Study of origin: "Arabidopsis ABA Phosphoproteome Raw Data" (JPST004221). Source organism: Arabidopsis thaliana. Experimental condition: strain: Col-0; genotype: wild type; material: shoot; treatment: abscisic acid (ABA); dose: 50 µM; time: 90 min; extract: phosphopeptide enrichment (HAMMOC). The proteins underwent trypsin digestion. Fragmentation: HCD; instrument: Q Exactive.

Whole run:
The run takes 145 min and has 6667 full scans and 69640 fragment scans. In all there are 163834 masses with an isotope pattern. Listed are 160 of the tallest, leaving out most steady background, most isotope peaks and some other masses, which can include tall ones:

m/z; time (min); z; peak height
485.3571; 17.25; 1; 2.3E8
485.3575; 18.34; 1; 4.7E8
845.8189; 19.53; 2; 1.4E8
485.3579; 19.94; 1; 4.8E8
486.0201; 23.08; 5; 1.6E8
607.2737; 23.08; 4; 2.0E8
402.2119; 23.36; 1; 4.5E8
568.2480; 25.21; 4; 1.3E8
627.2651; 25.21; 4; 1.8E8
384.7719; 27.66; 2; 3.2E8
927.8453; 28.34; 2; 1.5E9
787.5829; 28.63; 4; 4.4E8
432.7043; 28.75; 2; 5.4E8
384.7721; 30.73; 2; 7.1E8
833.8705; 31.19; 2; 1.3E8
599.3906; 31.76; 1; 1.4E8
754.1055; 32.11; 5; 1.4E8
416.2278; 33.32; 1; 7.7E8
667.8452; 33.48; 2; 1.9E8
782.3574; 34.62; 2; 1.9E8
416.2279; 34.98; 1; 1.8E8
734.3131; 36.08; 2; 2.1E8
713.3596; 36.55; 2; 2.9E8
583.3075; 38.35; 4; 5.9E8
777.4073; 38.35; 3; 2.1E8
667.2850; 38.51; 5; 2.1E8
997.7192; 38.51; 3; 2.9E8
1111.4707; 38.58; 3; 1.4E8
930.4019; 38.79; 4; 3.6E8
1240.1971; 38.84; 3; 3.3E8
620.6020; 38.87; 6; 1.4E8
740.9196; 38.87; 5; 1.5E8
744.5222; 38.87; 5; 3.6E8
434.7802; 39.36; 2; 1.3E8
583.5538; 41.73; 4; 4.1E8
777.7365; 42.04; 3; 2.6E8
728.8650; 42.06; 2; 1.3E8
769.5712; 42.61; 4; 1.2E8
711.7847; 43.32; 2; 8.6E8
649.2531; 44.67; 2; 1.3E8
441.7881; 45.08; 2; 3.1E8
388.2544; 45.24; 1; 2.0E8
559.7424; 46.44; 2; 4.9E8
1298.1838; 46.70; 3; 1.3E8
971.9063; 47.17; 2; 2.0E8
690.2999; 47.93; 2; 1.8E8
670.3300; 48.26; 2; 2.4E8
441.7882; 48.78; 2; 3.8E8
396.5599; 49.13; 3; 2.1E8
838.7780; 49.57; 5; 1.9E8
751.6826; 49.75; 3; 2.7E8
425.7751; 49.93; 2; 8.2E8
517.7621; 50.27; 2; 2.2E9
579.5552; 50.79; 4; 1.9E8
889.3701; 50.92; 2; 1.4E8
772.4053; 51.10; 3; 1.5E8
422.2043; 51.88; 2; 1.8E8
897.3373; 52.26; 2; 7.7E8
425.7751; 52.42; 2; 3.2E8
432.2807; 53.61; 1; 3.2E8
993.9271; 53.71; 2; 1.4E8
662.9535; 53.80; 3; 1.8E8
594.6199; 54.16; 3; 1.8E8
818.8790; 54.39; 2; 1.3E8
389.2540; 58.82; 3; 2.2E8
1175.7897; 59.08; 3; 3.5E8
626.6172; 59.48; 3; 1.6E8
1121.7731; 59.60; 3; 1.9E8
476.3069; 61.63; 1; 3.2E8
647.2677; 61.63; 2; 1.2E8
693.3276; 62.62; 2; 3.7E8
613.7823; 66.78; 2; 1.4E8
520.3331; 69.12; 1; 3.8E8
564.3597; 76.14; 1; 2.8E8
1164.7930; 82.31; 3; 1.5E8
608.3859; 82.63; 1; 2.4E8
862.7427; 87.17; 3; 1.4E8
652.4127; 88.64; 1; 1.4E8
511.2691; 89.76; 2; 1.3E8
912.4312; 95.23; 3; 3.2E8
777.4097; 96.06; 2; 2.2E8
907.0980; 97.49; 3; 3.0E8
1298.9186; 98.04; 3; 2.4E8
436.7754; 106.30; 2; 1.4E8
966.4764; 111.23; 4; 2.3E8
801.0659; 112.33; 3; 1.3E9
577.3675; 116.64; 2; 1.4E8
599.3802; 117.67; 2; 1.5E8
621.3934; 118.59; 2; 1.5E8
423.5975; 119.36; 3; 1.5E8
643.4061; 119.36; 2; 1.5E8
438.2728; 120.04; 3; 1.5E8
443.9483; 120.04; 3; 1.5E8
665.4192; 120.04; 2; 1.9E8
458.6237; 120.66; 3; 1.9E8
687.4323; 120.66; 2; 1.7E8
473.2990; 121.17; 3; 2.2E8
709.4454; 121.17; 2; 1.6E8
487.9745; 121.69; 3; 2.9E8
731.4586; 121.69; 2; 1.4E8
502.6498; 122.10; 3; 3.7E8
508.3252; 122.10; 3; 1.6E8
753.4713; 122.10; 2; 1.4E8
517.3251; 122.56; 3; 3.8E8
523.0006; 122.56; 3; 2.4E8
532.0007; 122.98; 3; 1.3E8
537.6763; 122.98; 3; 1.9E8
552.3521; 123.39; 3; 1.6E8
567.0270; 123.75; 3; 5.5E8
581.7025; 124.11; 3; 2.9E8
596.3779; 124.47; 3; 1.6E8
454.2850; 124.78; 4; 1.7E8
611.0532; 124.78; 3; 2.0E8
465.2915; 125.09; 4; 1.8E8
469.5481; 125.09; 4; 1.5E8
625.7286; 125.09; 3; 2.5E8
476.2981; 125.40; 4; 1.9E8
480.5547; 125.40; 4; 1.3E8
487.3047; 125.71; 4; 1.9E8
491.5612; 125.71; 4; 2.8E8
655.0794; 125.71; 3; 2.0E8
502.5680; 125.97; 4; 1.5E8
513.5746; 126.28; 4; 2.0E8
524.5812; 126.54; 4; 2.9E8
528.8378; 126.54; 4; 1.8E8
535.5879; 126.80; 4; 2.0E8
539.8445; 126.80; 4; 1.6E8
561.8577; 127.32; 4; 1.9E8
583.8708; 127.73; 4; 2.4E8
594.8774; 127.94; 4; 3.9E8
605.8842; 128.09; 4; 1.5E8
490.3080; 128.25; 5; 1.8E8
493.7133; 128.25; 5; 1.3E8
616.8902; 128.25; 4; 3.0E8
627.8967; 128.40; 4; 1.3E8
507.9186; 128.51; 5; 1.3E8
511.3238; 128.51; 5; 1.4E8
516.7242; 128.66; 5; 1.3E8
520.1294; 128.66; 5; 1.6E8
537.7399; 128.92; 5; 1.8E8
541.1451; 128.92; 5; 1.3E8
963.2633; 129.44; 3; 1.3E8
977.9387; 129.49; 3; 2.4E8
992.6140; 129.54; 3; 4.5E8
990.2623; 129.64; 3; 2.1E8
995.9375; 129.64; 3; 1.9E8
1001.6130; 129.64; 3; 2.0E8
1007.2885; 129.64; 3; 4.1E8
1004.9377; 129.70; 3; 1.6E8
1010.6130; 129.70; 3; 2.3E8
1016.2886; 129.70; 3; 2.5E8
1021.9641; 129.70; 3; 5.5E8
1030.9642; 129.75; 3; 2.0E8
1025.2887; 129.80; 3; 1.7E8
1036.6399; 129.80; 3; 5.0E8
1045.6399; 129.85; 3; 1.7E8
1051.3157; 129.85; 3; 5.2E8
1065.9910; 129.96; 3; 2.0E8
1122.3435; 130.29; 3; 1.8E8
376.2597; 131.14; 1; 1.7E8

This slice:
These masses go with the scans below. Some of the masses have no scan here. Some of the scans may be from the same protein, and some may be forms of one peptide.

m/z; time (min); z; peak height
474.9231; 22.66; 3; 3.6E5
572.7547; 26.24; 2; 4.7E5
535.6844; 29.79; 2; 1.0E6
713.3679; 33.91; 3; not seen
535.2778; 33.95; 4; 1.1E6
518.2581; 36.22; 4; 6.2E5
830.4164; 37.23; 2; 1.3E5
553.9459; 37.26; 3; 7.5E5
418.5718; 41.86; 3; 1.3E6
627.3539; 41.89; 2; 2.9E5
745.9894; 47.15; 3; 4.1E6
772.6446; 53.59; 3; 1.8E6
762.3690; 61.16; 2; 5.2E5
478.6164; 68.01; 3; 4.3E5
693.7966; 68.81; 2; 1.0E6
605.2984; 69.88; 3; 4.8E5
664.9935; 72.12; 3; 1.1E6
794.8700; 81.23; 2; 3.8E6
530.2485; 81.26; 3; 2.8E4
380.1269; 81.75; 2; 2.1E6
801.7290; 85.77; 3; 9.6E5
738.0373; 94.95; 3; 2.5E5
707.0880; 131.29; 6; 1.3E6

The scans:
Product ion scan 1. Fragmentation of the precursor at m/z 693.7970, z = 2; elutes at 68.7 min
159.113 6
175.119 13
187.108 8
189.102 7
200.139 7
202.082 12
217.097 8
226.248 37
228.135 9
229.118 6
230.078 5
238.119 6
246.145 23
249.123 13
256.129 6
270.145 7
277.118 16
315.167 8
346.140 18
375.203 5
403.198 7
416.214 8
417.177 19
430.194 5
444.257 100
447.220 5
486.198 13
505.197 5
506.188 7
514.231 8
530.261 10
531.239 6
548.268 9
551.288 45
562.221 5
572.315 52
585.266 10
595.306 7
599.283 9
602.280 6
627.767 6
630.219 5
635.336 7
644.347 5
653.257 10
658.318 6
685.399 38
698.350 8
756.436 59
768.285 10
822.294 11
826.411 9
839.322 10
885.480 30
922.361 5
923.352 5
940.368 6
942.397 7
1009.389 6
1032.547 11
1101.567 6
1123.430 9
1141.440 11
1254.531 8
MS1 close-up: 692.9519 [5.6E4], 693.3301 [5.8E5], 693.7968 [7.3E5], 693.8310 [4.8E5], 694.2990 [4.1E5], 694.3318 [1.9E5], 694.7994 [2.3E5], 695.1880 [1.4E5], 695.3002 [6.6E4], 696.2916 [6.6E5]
Peptide: FEDNFDATSNLN - almost certain
Peak identities: 228.135 y2-H2O | 229.118 y2-NH3 | 246.145 y2 | 249.123 a2 | 277.118 b2 | 315.167 int SNL | 416.214 int TSNL | 430.194 y4-NH3 | 447.220 y4 | 506.188 b4 | 530.261 y5-H2O | 531.239 y5-NH3 | 548.268 y5 | 602.280 y6-NH3 | 653.257 b5 | 768.285 b6 | 822.294 b7-NH3 | 839.322 b7 | 922.361 b8-H2O | 940.368 b8 | 1009.389 b9-H2O | 1123.430 b10-H2O | 1141.440 b10 | 1254.531 b11

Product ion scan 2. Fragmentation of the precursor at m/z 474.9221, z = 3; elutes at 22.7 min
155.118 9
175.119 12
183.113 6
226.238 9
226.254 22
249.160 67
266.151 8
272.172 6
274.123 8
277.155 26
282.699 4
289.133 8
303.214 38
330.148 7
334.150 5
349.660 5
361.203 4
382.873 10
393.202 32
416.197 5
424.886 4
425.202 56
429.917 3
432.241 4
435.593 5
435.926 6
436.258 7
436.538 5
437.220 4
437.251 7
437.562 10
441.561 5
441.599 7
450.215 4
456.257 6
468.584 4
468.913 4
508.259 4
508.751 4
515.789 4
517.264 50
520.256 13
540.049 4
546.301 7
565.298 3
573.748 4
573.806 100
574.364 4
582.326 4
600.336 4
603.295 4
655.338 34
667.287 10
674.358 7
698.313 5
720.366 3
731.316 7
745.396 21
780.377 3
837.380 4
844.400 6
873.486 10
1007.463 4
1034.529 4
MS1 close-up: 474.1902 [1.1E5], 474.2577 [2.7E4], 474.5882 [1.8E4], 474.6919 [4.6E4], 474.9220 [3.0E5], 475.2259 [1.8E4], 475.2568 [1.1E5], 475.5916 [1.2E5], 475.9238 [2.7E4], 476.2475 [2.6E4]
Peptide: LYIC[Carbamidomethyl]KAQAGDKR - almost certain
Peak identities: 175.119 y1 | 249.160 a2 | 274.123 int IC[Carbamidomethyl] | 277.155 b2 | 289.133 int C[Carbamidomethyl]K | 303.214 y2 | 382.873 y10³⁺ | 437.251 y8²⁺ | 508.259 y9-H2O²⁺ | 508.751 y9-NH3²⁺ | 517.264 y9²⁺ | 546.301 y5 | 565.298 y10-NH3²⁺ | 573.806 y10²⁺ | 655.338 y11²⁺ | 674.358 y6 | 745.396 y7 | 873.486 y8

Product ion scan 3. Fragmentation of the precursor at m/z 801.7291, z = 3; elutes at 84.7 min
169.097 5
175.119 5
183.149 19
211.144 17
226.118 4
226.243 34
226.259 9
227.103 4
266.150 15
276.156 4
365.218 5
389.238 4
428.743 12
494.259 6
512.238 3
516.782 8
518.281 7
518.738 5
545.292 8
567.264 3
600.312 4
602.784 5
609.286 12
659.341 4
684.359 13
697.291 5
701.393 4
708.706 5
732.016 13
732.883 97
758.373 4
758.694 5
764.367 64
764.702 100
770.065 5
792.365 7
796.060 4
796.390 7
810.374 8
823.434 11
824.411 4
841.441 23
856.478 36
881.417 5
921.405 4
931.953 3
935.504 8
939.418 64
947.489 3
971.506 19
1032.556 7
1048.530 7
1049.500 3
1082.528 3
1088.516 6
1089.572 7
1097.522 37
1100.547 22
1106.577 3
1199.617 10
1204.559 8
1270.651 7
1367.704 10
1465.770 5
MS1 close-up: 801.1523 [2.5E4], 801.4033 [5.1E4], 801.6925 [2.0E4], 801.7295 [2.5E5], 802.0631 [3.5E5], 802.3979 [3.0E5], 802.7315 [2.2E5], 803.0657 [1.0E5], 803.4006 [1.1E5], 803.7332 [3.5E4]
Peptide: KVSS[Phospho]QSIEPPAVEDPQIELEK - about even / KVS[Phospho]SQSIEPPAVEDPQIELEK - less likely / KVSSQS[Phospho]IEPPAVEDPQIELEK - less likely
Peak identities for the first candidate: 169.097 int PA | 211.144 b2-NH3 | 226.118 int PQ | 227.103 int EP | 266.150 int PPA | 276.156 y2 | 365.218 int PPAV | 389.238 y3 | 428.743 y7²⁺ | 494.259 int PPAVE | 512.238 int PAVED | 518.281 y4 | 518.738 b9²⁺ | 567.264 b10²⁺ | 600.312 y10²⁺ | 602.784 b11²⁺ | 609.286 int PPAVED | 684.359 y12²⁺ | 697.291 b6 | 732.883 y13²⁺ | 792.365 b7-H2O | 796.060 precursor-NH3³⁺ | 796.390 precursor-NH3³⁺ M+1 | 810.374 b7 | 841.441 b8-H3PO4 | 856.478 y7 | 921.405 b8-H2O | 939.418 b8 | 971.506 y8 | 1082.528 y9-H2O | 1088.516 y19²⁺ | 1100.547 y9 | 1106.577 b11-H3PO4 | 1199.617 y10 | 1204.559 b11 | 1270.651 y11 | 1367.704 y12

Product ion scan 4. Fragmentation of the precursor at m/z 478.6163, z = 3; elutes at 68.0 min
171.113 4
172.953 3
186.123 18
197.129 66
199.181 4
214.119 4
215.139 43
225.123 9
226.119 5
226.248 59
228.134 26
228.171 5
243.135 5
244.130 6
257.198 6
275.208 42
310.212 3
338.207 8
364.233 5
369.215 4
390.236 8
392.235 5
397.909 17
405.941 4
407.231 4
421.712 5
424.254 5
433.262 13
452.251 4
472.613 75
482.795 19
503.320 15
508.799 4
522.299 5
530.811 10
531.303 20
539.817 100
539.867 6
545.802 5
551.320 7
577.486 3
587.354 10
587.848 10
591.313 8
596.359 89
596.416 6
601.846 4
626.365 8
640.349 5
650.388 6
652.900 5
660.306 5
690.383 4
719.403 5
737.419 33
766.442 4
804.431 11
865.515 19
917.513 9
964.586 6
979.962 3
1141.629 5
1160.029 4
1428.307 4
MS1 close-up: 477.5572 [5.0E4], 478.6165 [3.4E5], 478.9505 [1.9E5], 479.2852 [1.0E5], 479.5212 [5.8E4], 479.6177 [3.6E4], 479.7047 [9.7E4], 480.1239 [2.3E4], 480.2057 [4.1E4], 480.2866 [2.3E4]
Peptide: EIINVKSFIDKK - almost certain
Peak identities: 186.123 int NV-CO | 214.119 int NV | 215.139 a2 | 225.123 b2-H2O | 228.134 int IN | 228.171 int VK | 243.135 b2 | 244.130 int DK | 257.198 y2-H2O | 275.208 y2 | 338.207 b3-H2O | 369.215 y6²⁺ | 390.236 y3 | 397.909 y10³⁺ | 424.254 y7-H2O²⁺ | 433.262 y7²⁺ | 452.251 b4-H2O | 472.613 precursor-H2O³⁺ | 482.795 y8²⁺ | 503.320 y4 | 530.811 y9-H2O²⁺ | 531.303 y9-NH3²⁺ | 539.817 y9²⁺ | 551.320 b5-H2O | 587.354 y10-H2O²⁺ | 587.848 y10-NH3²⁺ | 596.359 y10²⁺ | 650.388 y5 | 652.900 y11²⁺ | 719.403 y6-H2O | 737.419 y6 | 766.442 b7-H2O | 865.515 y7 | 964.586 y8 | 1141.629 b10-H2O

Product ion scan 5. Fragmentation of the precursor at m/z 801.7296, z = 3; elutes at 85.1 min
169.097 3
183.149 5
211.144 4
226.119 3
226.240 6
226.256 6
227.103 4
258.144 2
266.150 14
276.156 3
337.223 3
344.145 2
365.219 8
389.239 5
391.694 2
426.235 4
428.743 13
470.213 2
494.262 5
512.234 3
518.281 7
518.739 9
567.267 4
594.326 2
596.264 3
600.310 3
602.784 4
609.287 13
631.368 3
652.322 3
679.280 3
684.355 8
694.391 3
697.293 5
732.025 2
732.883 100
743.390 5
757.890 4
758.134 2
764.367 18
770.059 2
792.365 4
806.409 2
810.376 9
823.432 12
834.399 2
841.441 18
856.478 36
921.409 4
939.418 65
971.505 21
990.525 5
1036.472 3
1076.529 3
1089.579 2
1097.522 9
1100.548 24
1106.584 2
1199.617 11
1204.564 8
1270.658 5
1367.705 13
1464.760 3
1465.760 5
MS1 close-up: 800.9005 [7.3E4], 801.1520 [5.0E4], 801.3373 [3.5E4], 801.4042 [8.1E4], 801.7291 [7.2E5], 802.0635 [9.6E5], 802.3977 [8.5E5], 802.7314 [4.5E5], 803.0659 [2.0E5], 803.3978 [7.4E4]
Peptide: KVSS[Phospho]QSIEPPAVEDPQIELEK - about even / KVS[Phospho]SQSIEPPAVEDPQIELEK - about even
Peak identities for the first candidate: 169.097 int PA | 211.144 b2-NH3 | 226.119 int PQ | 227.103 int EP | 258.144 y2-H2O | 266.150 int PPA | 276.156 y2 | 344.145 int VED | 365.219 int PPAV | 389.239 y3 | 428.743 y7²⁺ | 470.213 b8²⁺ | 494.262 int PPAVE | 512.234 int PAVED | 518.281 y4 | 518.739 b9²⁺ | 567.267 b10²⁺ | 600.310 y10²⁺ | 602.784 b11²⁺ | 609.287 int PPAVED | 631.368 y5 | 652.322 b12²⁺ | 679.280 b6-H2O | 684.355 y12²⁺ | 697.293 b6 | 732.883 y13²⁺ | 792.365 b7-H2O | 810.376 b7 | 841.441 b8-H3PO4 | 856.478 y7 | 921.409 b8-H2O | 939.418 b8 | 971.505 y8 | 1036.472 b9 | 1100.548 y9 | 1106.584 b11-H3PO4 | 1199.617 y10 | 1204.564 b11 | 1270.658 y11 | 1367.705 y12 | 1464.760 y13 | 1465.760 y13 M+1

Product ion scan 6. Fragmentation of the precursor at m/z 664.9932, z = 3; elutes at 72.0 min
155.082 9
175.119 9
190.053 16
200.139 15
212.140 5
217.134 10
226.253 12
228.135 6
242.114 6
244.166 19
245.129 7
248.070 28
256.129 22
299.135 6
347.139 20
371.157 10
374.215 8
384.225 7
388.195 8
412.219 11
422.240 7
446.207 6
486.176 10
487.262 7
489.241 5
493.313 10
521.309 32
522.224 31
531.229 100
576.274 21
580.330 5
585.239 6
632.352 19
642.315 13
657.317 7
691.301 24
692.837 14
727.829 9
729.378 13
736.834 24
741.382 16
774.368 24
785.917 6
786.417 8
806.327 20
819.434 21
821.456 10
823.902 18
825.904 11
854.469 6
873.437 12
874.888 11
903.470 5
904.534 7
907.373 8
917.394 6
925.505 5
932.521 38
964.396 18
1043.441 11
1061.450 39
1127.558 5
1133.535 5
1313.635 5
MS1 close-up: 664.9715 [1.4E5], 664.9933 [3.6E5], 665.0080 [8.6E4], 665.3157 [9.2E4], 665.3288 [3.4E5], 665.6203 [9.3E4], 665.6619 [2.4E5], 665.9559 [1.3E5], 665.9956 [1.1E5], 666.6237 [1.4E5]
Peptide: VGGPPLPSGGLPGTDN[Deamidated]SDQAR - almost certain
Peak identities: 155.082 int GP | 175.119 y1 | 228.135 int GGL | 242.114 int PSG | 256.129 int PGT | 299.135 int PSGG | 371.157 int PGTD | 374.215 y3 | 412.219 int PSGGL | 489.241 y4 | 493.313 a6 | 521.309 b6 | 522.224 y10-H2O²⁺ | 531.229 y10²⁺ | 576.274 y5 | 691.301 y6 | 727.829 y15-H2O²⁺ | 736.834 y15²⁺ | 806.327 y7 | 819.434 b10 | 907.373 y8 | 932.521 b11 | 964.396 y9 | 1043.441 y10-H2O | 1061.450 y10

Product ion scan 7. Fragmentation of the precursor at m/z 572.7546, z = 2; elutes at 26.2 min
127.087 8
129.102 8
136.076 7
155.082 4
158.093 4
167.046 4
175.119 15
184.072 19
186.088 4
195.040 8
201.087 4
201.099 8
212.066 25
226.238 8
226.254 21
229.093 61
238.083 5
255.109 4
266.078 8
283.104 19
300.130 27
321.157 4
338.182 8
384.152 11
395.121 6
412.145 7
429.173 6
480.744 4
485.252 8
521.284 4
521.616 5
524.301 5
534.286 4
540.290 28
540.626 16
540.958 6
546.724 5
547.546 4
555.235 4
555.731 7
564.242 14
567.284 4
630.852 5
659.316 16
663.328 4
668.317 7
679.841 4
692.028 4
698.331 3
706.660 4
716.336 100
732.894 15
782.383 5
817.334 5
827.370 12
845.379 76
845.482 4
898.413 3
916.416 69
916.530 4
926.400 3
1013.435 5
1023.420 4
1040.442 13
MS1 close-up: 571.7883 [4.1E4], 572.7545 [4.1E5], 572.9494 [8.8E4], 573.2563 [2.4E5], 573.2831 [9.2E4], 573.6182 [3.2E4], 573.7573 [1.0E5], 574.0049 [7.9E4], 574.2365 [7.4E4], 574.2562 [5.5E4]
Peptide: NNAEGSSFYR - almost certain
Peak identities: 136.076 immonium Y | 158.093 y1-NH3 | 175.119 y1 | 186.088 int NA | 201.087 int AE | 201.099 a2 | 212.066 b2-NH3 | 229.093 b2 | 283.104 b3-NH3 | 300.130 b3 | 321.157 y2-NH3 | 338.182 y2 | 412.145 b4-NH3 | 429.173 b4 | 485.252 y3 | 564.242 precursor-NH3²⁺ | 659.316 y5 | 698.331 y6-H2O | 716.336 y6 | 827.370 y7-H2O | 845.379 y7 | 898.413 y8-H2O | 916.416 y8 | 1013.435 y9-NH3

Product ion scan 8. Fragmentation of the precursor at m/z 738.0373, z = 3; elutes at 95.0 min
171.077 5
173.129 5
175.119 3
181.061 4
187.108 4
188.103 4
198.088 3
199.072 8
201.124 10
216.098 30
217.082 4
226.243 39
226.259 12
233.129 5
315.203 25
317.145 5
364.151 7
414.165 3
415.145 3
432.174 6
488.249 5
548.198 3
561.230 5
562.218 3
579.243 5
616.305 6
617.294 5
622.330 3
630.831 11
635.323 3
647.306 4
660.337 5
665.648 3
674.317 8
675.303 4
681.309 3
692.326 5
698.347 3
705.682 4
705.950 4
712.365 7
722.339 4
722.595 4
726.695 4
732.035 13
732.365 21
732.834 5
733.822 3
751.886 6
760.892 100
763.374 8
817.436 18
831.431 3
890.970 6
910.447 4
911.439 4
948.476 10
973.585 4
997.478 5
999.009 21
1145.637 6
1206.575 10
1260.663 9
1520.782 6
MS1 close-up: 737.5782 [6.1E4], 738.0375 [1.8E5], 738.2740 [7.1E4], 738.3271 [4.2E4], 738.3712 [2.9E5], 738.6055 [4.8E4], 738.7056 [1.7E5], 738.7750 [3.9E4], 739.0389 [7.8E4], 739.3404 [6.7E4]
Peptide: TNTDFLPYN[Deamidated]GDGFKVQVPAK - almost certain
Peak identities: 188.103 a2 | 198.088 b2-H2O | 199.072 b2-NH3 | 201.124 y2-NH3 | 216.098 b2 | 217.082 int TD | 315.203 y3 | 317.145 b3 | 364.151 int TDF | 414.165 b4-H2O | 415.145 b4-NH3 | 432.174 b4 | 548.198 int PYN[Deamidated]GD | 561.230 b5-H2O | 562.218 b5-NH3 | 579.243 b5 | 630.831 y12²⁺ | 674.317 b6-H2O | 675.303 b6-NH3 | 692.326 b6 | 712.365 y13²⁺ | 732.035 precursor-H2O³⁺ | 732.365 precursor-NH3³⁺ | 751.886 y14-H2O²⁺ | 760.892 y14²⁺ | 817.436 y15²⁺ | 890.970 y16²⁺ | 948.476 y17²⁺ | 973.585 y9 | 999.009 y18²⁺ | 1145.637 y11 | 1260.663 y12 | 1520.782 y14

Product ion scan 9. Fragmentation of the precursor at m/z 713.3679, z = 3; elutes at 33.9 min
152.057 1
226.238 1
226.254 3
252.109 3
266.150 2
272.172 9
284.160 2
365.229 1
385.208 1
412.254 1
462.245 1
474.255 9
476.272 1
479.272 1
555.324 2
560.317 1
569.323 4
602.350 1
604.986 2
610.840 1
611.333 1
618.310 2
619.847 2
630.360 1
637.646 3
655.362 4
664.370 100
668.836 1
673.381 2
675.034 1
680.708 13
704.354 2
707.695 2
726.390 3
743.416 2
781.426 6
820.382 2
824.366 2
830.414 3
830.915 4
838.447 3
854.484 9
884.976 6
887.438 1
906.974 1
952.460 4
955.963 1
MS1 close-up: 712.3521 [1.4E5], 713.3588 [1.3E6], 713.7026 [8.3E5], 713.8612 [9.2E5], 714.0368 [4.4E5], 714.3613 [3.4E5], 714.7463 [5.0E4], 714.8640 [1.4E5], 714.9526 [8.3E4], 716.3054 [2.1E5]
Peptide: KVHNPVVESSIQPQRS[Phospho]PR - highly likely
Peak identities: 272.172 y2 | 365.229 b3 | 462.245 b4-NH3 | 479.272 b4 | 637.646 y16³⁺ | 680.708 precursor-H3PO4³⁺ | 707.695 precursor-NH3³⁺ | 781.426 y14-H3PO4²⁺ | 820.382 y6 | 830.414 y14²⁺ | 830.915 y14²⁺ M+1 | 838.447 y15-H3PO4²⁺ | 884.976 b16-H3PO4²⁺ | 887.438 y15²⁺ | 906.974 y16-H3PO4²⁺ | 955.963 y16²⁺

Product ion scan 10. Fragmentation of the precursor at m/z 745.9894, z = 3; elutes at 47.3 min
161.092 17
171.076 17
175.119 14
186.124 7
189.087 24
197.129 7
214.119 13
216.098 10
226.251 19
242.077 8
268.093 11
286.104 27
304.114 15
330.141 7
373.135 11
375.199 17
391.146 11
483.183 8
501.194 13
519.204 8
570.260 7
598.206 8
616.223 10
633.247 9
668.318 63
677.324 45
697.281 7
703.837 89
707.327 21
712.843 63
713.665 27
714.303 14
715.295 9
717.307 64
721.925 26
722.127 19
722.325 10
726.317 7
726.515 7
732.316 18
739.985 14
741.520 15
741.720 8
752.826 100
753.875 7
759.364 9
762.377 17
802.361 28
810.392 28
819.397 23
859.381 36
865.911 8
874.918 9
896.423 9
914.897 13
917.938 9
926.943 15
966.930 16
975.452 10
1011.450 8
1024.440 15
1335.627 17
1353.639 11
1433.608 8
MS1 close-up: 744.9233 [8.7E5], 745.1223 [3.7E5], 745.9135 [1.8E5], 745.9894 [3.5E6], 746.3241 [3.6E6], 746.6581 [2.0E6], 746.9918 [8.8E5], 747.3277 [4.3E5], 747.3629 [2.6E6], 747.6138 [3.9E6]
Peptide: STDSQNVAPVQDHSLS[Phospho]DAER - about even / STDSQNVAPVQDHS[Phospho]LSDAER - about even
Peak identities for the first candidate: 161.092 a2 | 171.076 b2-H2O | 175.119 y1 | 186.124 int NV-CO | 189.087 b2 | 197.129 int PV | 214.119 int NV | 216.098 int SQ | 286.104 b3-H2O | 304.114 b3 | 330.141 int SQN | 373.135 b4-H2O | 375.199 y3 | 391.146 b4 | 501.194 b5-H2O | 519.204 b5 | 570.260 y10-H3PO4²⁺ | 616.223 b6-NH3 | 633.247 b6 | 668.318 y12-H3PO4²⁺ | 703.837 y13-H3PO4²⁺ | 714.303 b7-H2O | 715.295 b7-NH3 | 717.307 y12²⁺ | 732.316 b7 | 739.985 precursor-H2O³⁺ | 752.826 y13²⁺ | 759.364 y7-H3PO4 | 802.361 y14²⁺ | 810.392 y15-H3PO4²⁺ | 859.381 y15²⁺ | 896.423 y8-H3PO4 | 914.897 y16-NH3²⁺ | 917.938 y17-H3PO4²⁺ | 966.930 y17²⁺ | 975.452 y18-H3PO4²⁺ | 1011.450 y9-H3PO4 | 1024.440 y18²⁺ | 1335.627 y12-H3PO4 | 1433.608 y12

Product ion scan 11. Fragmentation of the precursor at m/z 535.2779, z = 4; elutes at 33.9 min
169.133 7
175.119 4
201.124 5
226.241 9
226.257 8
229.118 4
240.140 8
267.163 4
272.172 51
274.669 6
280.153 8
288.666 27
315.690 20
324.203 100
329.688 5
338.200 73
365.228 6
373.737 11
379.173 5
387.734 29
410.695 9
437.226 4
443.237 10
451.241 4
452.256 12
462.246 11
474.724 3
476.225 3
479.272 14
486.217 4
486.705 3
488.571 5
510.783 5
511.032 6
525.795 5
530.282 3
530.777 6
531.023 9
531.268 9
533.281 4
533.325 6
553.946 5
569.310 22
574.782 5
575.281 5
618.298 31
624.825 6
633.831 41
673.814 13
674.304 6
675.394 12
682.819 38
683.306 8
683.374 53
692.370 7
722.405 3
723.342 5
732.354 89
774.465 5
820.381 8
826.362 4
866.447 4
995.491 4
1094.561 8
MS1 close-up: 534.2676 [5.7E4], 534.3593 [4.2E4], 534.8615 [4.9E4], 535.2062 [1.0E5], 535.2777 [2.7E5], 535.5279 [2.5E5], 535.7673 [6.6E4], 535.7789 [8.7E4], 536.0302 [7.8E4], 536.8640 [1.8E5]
Same neutral mass as scan 9, in a different charge state and at about the same time. Shared peaks include scan 9's b3, b4, y2 and y6.
Peptide: KVHNPVVESSIQPQRS[Phospho]PR - almost certain
Peak identities: 175.119 y1 | 201.124 int SI | 229.118 int VE | 240.140 b4²⁺ | 272.172 y2 | 280.153 b5-NH3²⁺ | 288.666 b5²⁺ | 329.688 b6-NH3²⁺ | 338.200 b6²⁺ | 365.228 b3 | 387.734 b7²⁺ | 410.695 y6²⁺ | 452.256 b8²⁺ | 462.246 b4-NH3 | 474.724 y7²⁺ | 479.272 b4 | 488.571 y12³⁺ | 510.783 precursor-H3PO4⁴⁺ | 511.032 precursor-H3PO4⁴⁺ M+1 | 525.795 y9-H3PO4²⁺ | 530.282 b10-H2O²⁺ | 530.777 precursor-H2O⁴⁺ | 531.023 precursor-NH3⁴⁺ | 531.268 y8²⁺ | 553.946 y14³⁺ | 569.310 y10-H3PO4²⁺ | 574.782 y9²⁺ | 575.281 y9²⁺ M+1 | 618.298 y10²⁺ | 633.831 y11-H3PO4²⁺ | 673.814 y11-H2O²⁺ | 674.304 y11-NH3²⁺ | 675.394 b6 | 682.819 y11²⁺ | 722.405 y6-H3PO4 | 732.354 y12²⁺ | 774.465 b7 | 820.381 y6

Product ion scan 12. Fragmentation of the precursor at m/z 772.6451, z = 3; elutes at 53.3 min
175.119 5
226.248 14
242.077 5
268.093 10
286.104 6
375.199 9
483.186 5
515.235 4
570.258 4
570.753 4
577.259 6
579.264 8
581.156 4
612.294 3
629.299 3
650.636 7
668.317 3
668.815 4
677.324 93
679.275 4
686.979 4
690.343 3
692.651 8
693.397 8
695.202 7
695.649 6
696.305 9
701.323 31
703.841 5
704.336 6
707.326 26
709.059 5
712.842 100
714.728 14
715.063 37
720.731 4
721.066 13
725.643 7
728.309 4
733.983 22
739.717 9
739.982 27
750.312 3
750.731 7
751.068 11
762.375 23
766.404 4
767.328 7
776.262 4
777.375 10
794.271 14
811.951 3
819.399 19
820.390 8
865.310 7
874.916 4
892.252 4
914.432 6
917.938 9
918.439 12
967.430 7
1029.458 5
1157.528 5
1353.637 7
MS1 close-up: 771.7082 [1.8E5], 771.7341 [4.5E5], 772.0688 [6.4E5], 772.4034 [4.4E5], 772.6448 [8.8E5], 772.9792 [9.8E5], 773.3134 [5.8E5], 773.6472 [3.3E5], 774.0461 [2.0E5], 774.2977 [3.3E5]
Peptide: S[Phospho]TDS[Phospho]QNVAPVQDHSLSDAER - more likely than not / ST[Phospho]DS[Phospho]QNVAPVQDHSLSDAER - less likely
Peak identities for the first candidate: 175.119 y1 | 286.104 b3-H3PO4 | 375.199 y3 | 515.235 y9²⁺ | 570.258 y10-H2O²⁺ | 570.753 y10-NH3²⁺ | 577.259 y5 | 579.264 y10²⁺ | 581.156 b5-H3PO4 | 668.317 y12-H2O²⁺ | 668.815 y12-NH3²⁺ | 677.324 y12²⁺ | 690.343 y6 | 695.202 b6-H3PO4 | 703.841 y13-H2O²⁺ | 704.336 y13-NH3²⁺ | 712.842 y13²⁺ | 739.982 precursor-H3PO4³⁺ | 762.375 y14²⁺ | 777.375 y7 | 794.271 b7-H3PO4 | 819.399 y15²⁺ | 865.310 b8-H3PO4 | 874.916 y16-NH3²⁺ | 892.252 b7 | 914.432 y8 | 917.938 y17-H3PO4²⁺ | 918.439 y17-H3PO4²⁺ M+1 | 1029.458 y9 | 1157.528 y10 | 1353.637 y12

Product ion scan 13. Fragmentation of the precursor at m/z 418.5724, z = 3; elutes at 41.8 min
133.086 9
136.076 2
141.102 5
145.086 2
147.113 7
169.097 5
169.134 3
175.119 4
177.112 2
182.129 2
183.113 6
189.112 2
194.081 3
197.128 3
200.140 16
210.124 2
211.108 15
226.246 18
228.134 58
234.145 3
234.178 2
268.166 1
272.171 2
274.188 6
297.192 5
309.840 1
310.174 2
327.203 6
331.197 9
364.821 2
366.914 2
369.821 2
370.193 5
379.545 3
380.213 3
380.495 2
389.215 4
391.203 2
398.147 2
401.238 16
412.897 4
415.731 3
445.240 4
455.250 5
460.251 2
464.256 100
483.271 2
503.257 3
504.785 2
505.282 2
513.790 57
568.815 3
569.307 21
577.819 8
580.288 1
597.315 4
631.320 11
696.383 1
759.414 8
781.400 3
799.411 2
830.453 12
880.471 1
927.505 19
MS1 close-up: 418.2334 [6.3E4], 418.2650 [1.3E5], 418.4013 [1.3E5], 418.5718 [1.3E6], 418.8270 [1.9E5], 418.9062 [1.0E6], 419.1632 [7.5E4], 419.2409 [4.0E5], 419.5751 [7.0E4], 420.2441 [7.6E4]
Peptide: VQVPAKWNPSK - almost certain
Peak identities: 141.102 int PA-CO | 147.113 y1 | 169.097 int PA | 169.134 int VP-CO | 197.128 int VP | 200.140 a2 | 210.124 b2-H2O | 211.108 b2-NH3 | 228.134 b2 | 234.145 y2 | 268.166 int VPA | 297.192 int PAK | 309.840 y8³⁺ | 310.174 b3-NH3 | 327.203 b3 | 331.197 y3 | 380.213 y6²⁺ | 412.897 precursor-NH3³⁺ | 415.731 y7²⁺ | 445.240 y4 | 455.250 y8-H2O²⁺ | 464.256 y8²⁺ | 483.271 int PAKW | 504.785 y9-H2O²⁺ | 505.282 y9-NH3²⁺ | 513.790 y9²⁺ | 568.815 y10-H2O²⁺ | 569.307 y10-NH3²⁺ | 577.819 y10²⁺ | 597.315 int PAKWN | 631.320 y5 | 759.414 y6 | 830.453 y7 | 927.505 y8

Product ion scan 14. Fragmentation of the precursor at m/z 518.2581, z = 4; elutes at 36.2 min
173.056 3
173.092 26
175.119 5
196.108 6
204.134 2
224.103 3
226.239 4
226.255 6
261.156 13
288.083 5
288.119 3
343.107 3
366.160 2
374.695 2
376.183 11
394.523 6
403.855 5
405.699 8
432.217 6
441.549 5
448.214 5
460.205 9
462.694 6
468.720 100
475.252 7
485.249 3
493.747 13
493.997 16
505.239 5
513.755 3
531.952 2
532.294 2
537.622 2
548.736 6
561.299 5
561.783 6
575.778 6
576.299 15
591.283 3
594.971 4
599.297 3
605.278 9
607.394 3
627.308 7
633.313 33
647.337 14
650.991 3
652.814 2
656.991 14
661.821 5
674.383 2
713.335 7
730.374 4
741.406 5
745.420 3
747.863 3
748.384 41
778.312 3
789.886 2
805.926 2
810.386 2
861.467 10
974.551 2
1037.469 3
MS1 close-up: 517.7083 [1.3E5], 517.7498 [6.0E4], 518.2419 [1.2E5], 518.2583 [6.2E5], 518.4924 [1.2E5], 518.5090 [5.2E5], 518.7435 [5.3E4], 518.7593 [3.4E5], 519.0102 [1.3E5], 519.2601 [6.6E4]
Peptide: TADGDEGGKHQLITATVN[Deamidated]GGK - almost certain
Peak identities: 173.056 int DG | 173.092 b2 | 204.134 y2 | 261.156 y3 | 288.083 int DGD | 288.119 b3 | 366.160 b11³⁺ | 374.695 y8²⁺ | 376.183 y4 | 403.855 b12³⁺ | 441.549 b13³⁺ | 475.252 y5 | 513.755 precursor-H2O⁴⁺ | 537.622 y16³⁺ | 548.736 b11²⁺ | 576.299 y6 | 594.971 y18³⁺ | 605.278 b12²⁺ | 633.313 y19³⁺ | 647.337 y7 | 652.814 b13-H2O²⁺ | 656.991 y20³⁺ | 661.821 b13²⁺ | 730.374 y8-H2O | 741.406 y15²⁺ | 747.863 b15²⁺ | 748.384 y8 | 805.926 y16²⁺ | 861.467 y9 | 974.551 y10

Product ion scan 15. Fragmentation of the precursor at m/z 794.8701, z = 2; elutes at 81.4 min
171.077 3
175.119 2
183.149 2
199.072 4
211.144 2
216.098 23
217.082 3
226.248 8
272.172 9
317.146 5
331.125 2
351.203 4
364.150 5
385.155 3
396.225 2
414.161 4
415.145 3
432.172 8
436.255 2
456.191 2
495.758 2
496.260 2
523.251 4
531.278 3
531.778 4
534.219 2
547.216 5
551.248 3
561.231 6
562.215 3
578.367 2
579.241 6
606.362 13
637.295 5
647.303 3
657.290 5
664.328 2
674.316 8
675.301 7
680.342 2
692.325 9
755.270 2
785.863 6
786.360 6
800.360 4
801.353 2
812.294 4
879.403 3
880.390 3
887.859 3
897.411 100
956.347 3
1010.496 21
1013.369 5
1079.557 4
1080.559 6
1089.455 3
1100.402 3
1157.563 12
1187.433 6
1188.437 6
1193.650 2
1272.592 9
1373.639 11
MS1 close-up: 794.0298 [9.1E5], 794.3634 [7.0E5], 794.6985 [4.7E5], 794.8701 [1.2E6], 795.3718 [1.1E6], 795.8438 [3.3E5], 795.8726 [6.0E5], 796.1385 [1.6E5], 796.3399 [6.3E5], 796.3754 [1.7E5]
Compared with scan 8, the neutral mass is about 623.36 Da lighter. Recurring here: scan 8's b2, b3, b4, b5 and b6. Shifted by that mass: scan 8's y12 to 637.295 (y6 here), y14 to 897.411 (y8 here).
Peptide: TNTDFLPYNGDGFK - almost certain
Peak identities: 183.149 int LP-CO | 199.072 b2-NH3 | 211.144 int LP | 216.098 b2 | 217.082 int TD | 317.146 b3 | 331.125 int NTD | 351.203 y3 | 364.150 int TDF | 414.161 b4-H2O | 415.145 b4-NH3 | 432.172 b4 | 523.251 y5 | 547.216 int PYNGD | 551.248 a5 | 561.231 b5-H2O | 562.215 b5-NH3 | 579.241 b5 | 637.295 y6 | 664.328 a6 | 674.316 b6-H2O | 675.301 b6-NH3 | 692.325 b6 | 785.863 precursor-H2O²⁺ | 786.360 precursor-NH3²⁺ | 800.360 y7 | 879.403 y8-H2O | 880.390 y8-NH3 | 897.411 y8 | 1010.496 y9 | 1157.563 y10 | 1272.592 y11 | 1373.639 y12

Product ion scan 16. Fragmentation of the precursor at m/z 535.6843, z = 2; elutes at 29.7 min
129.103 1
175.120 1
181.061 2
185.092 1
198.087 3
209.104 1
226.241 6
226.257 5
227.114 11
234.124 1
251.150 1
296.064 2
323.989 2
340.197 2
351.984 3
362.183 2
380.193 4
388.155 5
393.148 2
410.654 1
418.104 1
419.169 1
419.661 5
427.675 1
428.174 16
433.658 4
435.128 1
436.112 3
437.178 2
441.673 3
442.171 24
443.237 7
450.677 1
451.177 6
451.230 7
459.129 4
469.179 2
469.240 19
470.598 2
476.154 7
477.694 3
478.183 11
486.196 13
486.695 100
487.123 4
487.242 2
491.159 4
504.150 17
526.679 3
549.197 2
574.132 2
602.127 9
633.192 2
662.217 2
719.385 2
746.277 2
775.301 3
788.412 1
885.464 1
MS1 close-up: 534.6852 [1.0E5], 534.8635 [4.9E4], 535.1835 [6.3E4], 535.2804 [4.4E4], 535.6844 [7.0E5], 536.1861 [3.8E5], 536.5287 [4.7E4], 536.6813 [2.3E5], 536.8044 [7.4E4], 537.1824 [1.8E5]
Peptide: none found

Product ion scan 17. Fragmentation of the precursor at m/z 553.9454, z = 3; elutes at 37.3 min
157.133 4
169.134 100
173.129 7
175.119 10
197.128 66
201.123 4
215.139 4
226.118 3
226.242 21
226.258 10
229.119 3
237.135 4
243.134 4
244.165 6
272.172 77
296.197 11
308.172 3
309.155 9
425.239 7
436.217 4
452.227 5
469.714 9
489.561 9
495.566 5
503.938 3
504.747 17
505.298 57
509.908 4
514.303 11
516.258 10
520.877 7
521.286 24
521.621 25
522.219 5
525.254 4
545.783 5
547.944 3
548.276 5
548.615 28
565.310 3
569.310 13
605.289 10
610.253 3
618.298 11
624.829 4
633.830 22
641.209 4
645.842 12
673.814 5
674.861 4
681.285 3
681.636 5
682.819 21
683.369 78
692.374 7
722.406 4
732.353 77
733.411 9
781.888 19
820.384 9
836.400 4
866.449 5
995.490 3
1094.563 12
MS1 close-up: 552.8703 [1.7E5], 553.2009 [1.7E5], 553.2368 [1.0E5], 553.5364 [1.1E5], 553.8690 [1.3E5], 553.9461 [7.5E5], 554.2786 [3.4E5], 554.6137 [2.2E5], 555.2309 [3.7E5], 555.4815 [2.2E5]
Relative to scan 11, this peptide measures about 478.27 Da lighter. Recurring here: that scan's y1, y2, y6, y10²⁺, y11²⁺ and y12²⁺. Shifted by that mass: scan 11's b6 to 197.128 (b2 here), b7 to 296.197 (b3 here).
Peptide: PVVESSIQPQRS[Phospho]PR - almost certain
Peak identities: 169.134 a2 | 173.129 int SI-CO | 175.119 y1 | 197.128 b2 | 201.123 int SI | 226.118 int QP | 229.119 int VE | 272.172 y2 | 296.197 b3 | 425.239 b4 | 521.286 precursor-H3PO4³⁺ | 521.621 precursor-H3PO4³⁺ M+1 | 547.944 precursor-H2O³⁺ | 548.276 precursor-H2O³⁺ M+1 | 569.310 y10-H3PO4²⁺ | 618.298 y10²⁺ | 633.830 y11-H3PO4²⁺ | 645.842 b12-H3PO4²⁺ | 673.814 y11-H2O²⁺ | 682.819 y11²⁺ | 683.369 y12-H3PO4²⁺ | 722.406 y6-H3PO4 | 732.353 y12²⁺ | 781.888 y13²⁺ | 820.384 y6

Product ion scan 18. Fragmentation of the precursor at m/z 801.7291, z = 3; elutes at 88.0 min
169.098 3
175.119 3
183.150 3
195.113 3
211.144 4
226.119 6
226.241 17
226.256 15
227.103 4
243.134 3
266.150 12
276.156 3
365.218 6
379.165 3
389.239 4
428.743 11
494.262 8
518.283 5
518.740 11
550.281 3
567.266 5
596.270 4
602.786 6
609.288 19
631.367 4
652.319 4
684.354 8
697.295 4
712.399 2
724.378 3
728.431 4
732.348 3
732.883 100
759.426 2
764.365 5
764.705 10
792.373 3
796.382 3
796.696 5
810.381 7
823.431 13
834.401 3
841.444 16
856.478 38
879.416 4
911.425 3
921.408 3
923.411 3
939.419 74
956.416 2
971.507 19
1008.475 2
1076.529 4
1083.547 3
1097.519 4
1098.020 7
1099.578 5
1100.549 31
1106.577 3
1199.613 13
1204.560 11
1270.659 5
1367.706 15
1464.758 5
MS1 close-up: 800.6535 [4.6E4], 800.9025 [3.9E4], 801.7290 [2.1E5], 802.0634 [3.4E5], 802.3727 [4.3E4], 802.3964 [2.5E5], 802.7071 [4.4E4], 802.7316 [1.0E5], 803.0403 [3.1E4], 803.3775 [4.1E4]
Peptide: KVSS[Phospho]QSIEPPAVEDPQIELEK - about even / KVS[Phospho]SQSIEPPAVEDPQIELEK - less likely / KVSSQS[Phospho]IEPPAVEDPQIELEK - less likely
Peak identities for the first candidate: 169.098 int PA | 195.113 int PP | 211.144 b2-NH3 | 226.119 int PQ | 227.103 int EP | 243.134 int IE | 266.150 int PPA | 276.156 y2 | 365.218 int PPAV | 389.239 y3 | 428.743 y7²⁺ | 494.262 int PPAVE | 518.283 y4 | 518.740 b9²⁺ | 567.266 b10²⁺ | 602.786 b11²⁺ | 609.288 int PPAVED | 631.367 y5 | 652.319 b12²⁺ | 684.354 y12²⁺ | 697.295 b6 | 712.399 b7-H3PO4 | 732.883 y13²⁺ | 759.426 y6 | 792.373 b7-H2O | 810.381 b7 | 841.444 b8-H3PO4 | 856.478 y7 | 911.425 a8 | 921.408 b8-H2O | 939.419 b8 | 971.507 y8 | 1100.549 y9 | 1106.577 b11-H3PO4 | 1199.613 y10 | 1204.560 b11 | 1270.659 y11 | 1367.706 y12 | 1464.758 y13

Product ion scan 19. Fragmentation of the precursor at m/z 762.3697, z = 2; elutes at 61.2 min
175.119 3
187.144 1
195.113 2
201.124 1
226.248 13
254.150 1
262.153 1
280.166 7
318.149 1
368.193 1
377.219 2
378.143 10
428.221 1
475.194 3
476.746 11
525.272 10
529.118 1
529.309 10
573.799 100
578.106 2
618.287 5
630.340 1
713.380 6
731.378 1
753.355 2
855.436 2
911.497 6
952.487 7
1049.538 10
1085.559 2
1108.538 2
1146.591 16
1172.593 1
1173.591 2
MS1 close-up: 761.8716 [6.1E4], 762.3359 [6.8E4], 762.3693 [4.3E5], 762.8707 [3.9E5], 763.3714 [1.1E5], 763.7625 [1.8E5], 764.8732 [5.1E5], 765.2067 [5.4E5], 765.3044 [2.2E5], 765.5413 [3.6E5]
Peptide: S[Phospho]PLPPPPNDPVASR - almost certain
Peak identities: 175.119 y1 | 195.113 int PP | 262.153 y2 | 280.166 b3-H3PO4 | 377.219 b4-H3PO4 | 378.143 b3 | 428.221 y8²⁺ | 475.194 b4 | 476.746 y9²⁺ | 525.272 y10²⁺ | 529.309 y5 | 573.799 y11²⁺ | 618.287 int PPPPND | 630.340 y12²⁺ | 713.380 precursor-H3PO4²⁺ | 753.355 precursor-H2O²⁺ | 855.436 y8 | 952.487 y9 | 1049.538 y10 | 1146.591 y11

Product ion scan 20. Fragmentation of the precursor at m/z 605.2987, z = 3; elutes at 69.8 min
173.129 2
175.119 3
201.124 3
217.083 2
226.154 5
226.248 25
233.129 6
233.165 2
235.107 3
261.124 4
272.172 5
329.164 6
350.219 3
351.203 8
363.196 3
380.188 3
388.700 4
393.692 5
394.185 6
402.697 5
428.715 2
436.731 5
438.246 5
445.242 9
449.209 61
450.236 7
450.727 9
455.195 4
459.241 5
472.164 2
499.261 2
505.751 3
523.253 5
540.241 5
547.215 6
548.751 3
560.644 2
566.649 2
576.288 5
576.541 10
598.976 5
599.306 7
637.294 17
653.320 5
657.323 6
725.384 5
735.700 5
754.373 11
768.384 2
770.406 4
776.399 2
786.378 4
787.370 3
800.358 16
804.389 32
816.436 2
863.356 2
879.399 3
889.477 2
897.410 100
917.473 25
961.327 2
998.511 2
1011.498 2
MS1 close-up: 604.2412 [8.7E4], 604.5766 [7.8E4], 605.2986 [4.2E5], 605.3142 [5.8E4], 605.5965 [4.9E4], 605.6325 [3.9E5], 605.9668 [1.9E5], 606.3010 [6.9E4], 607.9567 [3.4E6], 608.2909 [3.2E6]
Relative to scan 15, the neutral mass is about 225.15 Da heavier. Recurring here: that scan's y3, y5, y6, y7 and y8. Moved by the same mass: scan 15's b4 to 657.323 (b6 here), b5 to 804.389 (b7 here), b6 to 917.473 (b8 here).
Peptide: PKTNTDFLPYNGDGFK - almost certain
Peak identities: 217.083 int TD | 226.154 b2 | 233.129 int PY-CO | 261.124 int PY | 329.164 b6²⁺ | 351.203 y3 | 393.692 b7-H2O²⁺ | 394.185 b7-NH3²⁺ | 402.697 b7²⁺ | 445.242 int KTNT | 449.209 y8²⁺ | 450.236 b8-H2O²⁺ | 450.727 b8-NH3²⁺ | 459.241 b8²⁺ | 505.751 y9²⁺ | 523.253 y5 | 547.215 int PYNGD | 637.294 y6 | 657.323 b6 | 776.399 a7 | 786.378 b7-H2O | 800.358 y7 | 804.389 b7 | 879.399 y8-H2O | 889.477 a8 | 897.410 y8 | 917.473 b8

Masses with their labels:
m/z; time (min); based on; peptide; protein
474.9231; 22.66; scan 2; LYIC[Carbamidomethyl]KAQAGDKR; PSBP1 (or a close relative)
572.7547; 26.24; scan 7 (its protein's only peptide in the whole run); NNAEGSSFYR; PME25 (rests on one peptide)
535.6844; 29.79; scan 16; not assigned; -
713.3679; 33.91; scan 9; KVHNPVVESSIQPQRS[Phospho]PR; IQD31
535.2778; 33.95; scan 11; KVHNPVVESSIQPQRS[Phospho]PR; IQD31
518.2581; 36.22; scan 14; TADGDEGGKHQLITATVN[Deamidated]GGK; PSBP1 (or a close relative)
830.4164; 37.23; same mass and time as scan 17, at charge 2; PVVESSIQPQRS[Phospho]PR; IQD31
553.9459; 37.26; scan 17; PVVESSIQPQRS[Phospho]PR; IQD31
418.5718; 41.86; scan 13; VQVPAKWNPSK; PSBP1
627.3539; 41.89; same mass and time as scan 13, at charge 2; VQVPAKWNPSK; PSBP1
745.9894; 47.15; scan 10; STDSQNVAPVQDHSLS[Phospho]DAER (site uncertain); IQD31
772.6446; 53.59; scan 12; S[Phospho]TDS[Phospho]QNVAPVQDHSLSDAER (site uncertain); IQD31
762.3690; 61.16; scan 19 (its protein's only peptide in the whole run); S[Phospho]PLPPPPNDPVASR; At1g03900 (rests on one peptide)
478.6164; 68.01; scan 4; EIINVKSFIDKK; PSBQ2
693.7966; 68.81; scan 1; FEDNFDATSNLN; PSBP1
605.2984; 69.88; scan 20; PKTNTDFLPYNGDGFK; PSBP1
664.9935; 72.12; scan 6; VGGPPLPSGGLPGTDN[Deamidated]SDQAR; PSBQ2
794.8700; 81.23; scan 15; TNTDFLPYNGDGFK; PSBP1
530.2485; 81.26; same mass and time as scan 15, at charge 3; TNTDFLPYNGDGFK; PSBP1
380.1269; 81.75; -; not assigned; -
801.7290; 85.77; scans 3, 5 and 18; KVSS[Phospho]QSIEPPAVEDPQIELEK (site uncertain); IQD31
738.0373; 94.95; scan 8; TNTDFLPYN[Deamidated]GDGFKVQVPAK; PSBP1
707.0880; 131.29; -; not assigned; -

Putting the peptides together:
- Scans 1, 2, 8, 13, 14, 15 and 20: 7 peptides of Oxygen-evolving enhancer protein 2-1, chloroplastic (PSBP1, Q42029). These scans cover residues 89-115, 126-137 and 212-244 of its 263 residues. 2 of the peptides could also come from a close relative.
- Scans 3, 5, 9, 10, 11, 12, 17 and 18: 4 peptides of Protein IQ-DOMAIN 31 (IQD31, Q8L4D8). These scans cover residues 90-109, 314-334 and 341-358 of its 587 residues.
- Scans 4 and 6: 2 peptides of Oxygen-evolving enhancer protein 3-2, chloroplastic (PSBQ2, Q41932). These scans cover residues 89-109 and 139-150 of its 230 residues.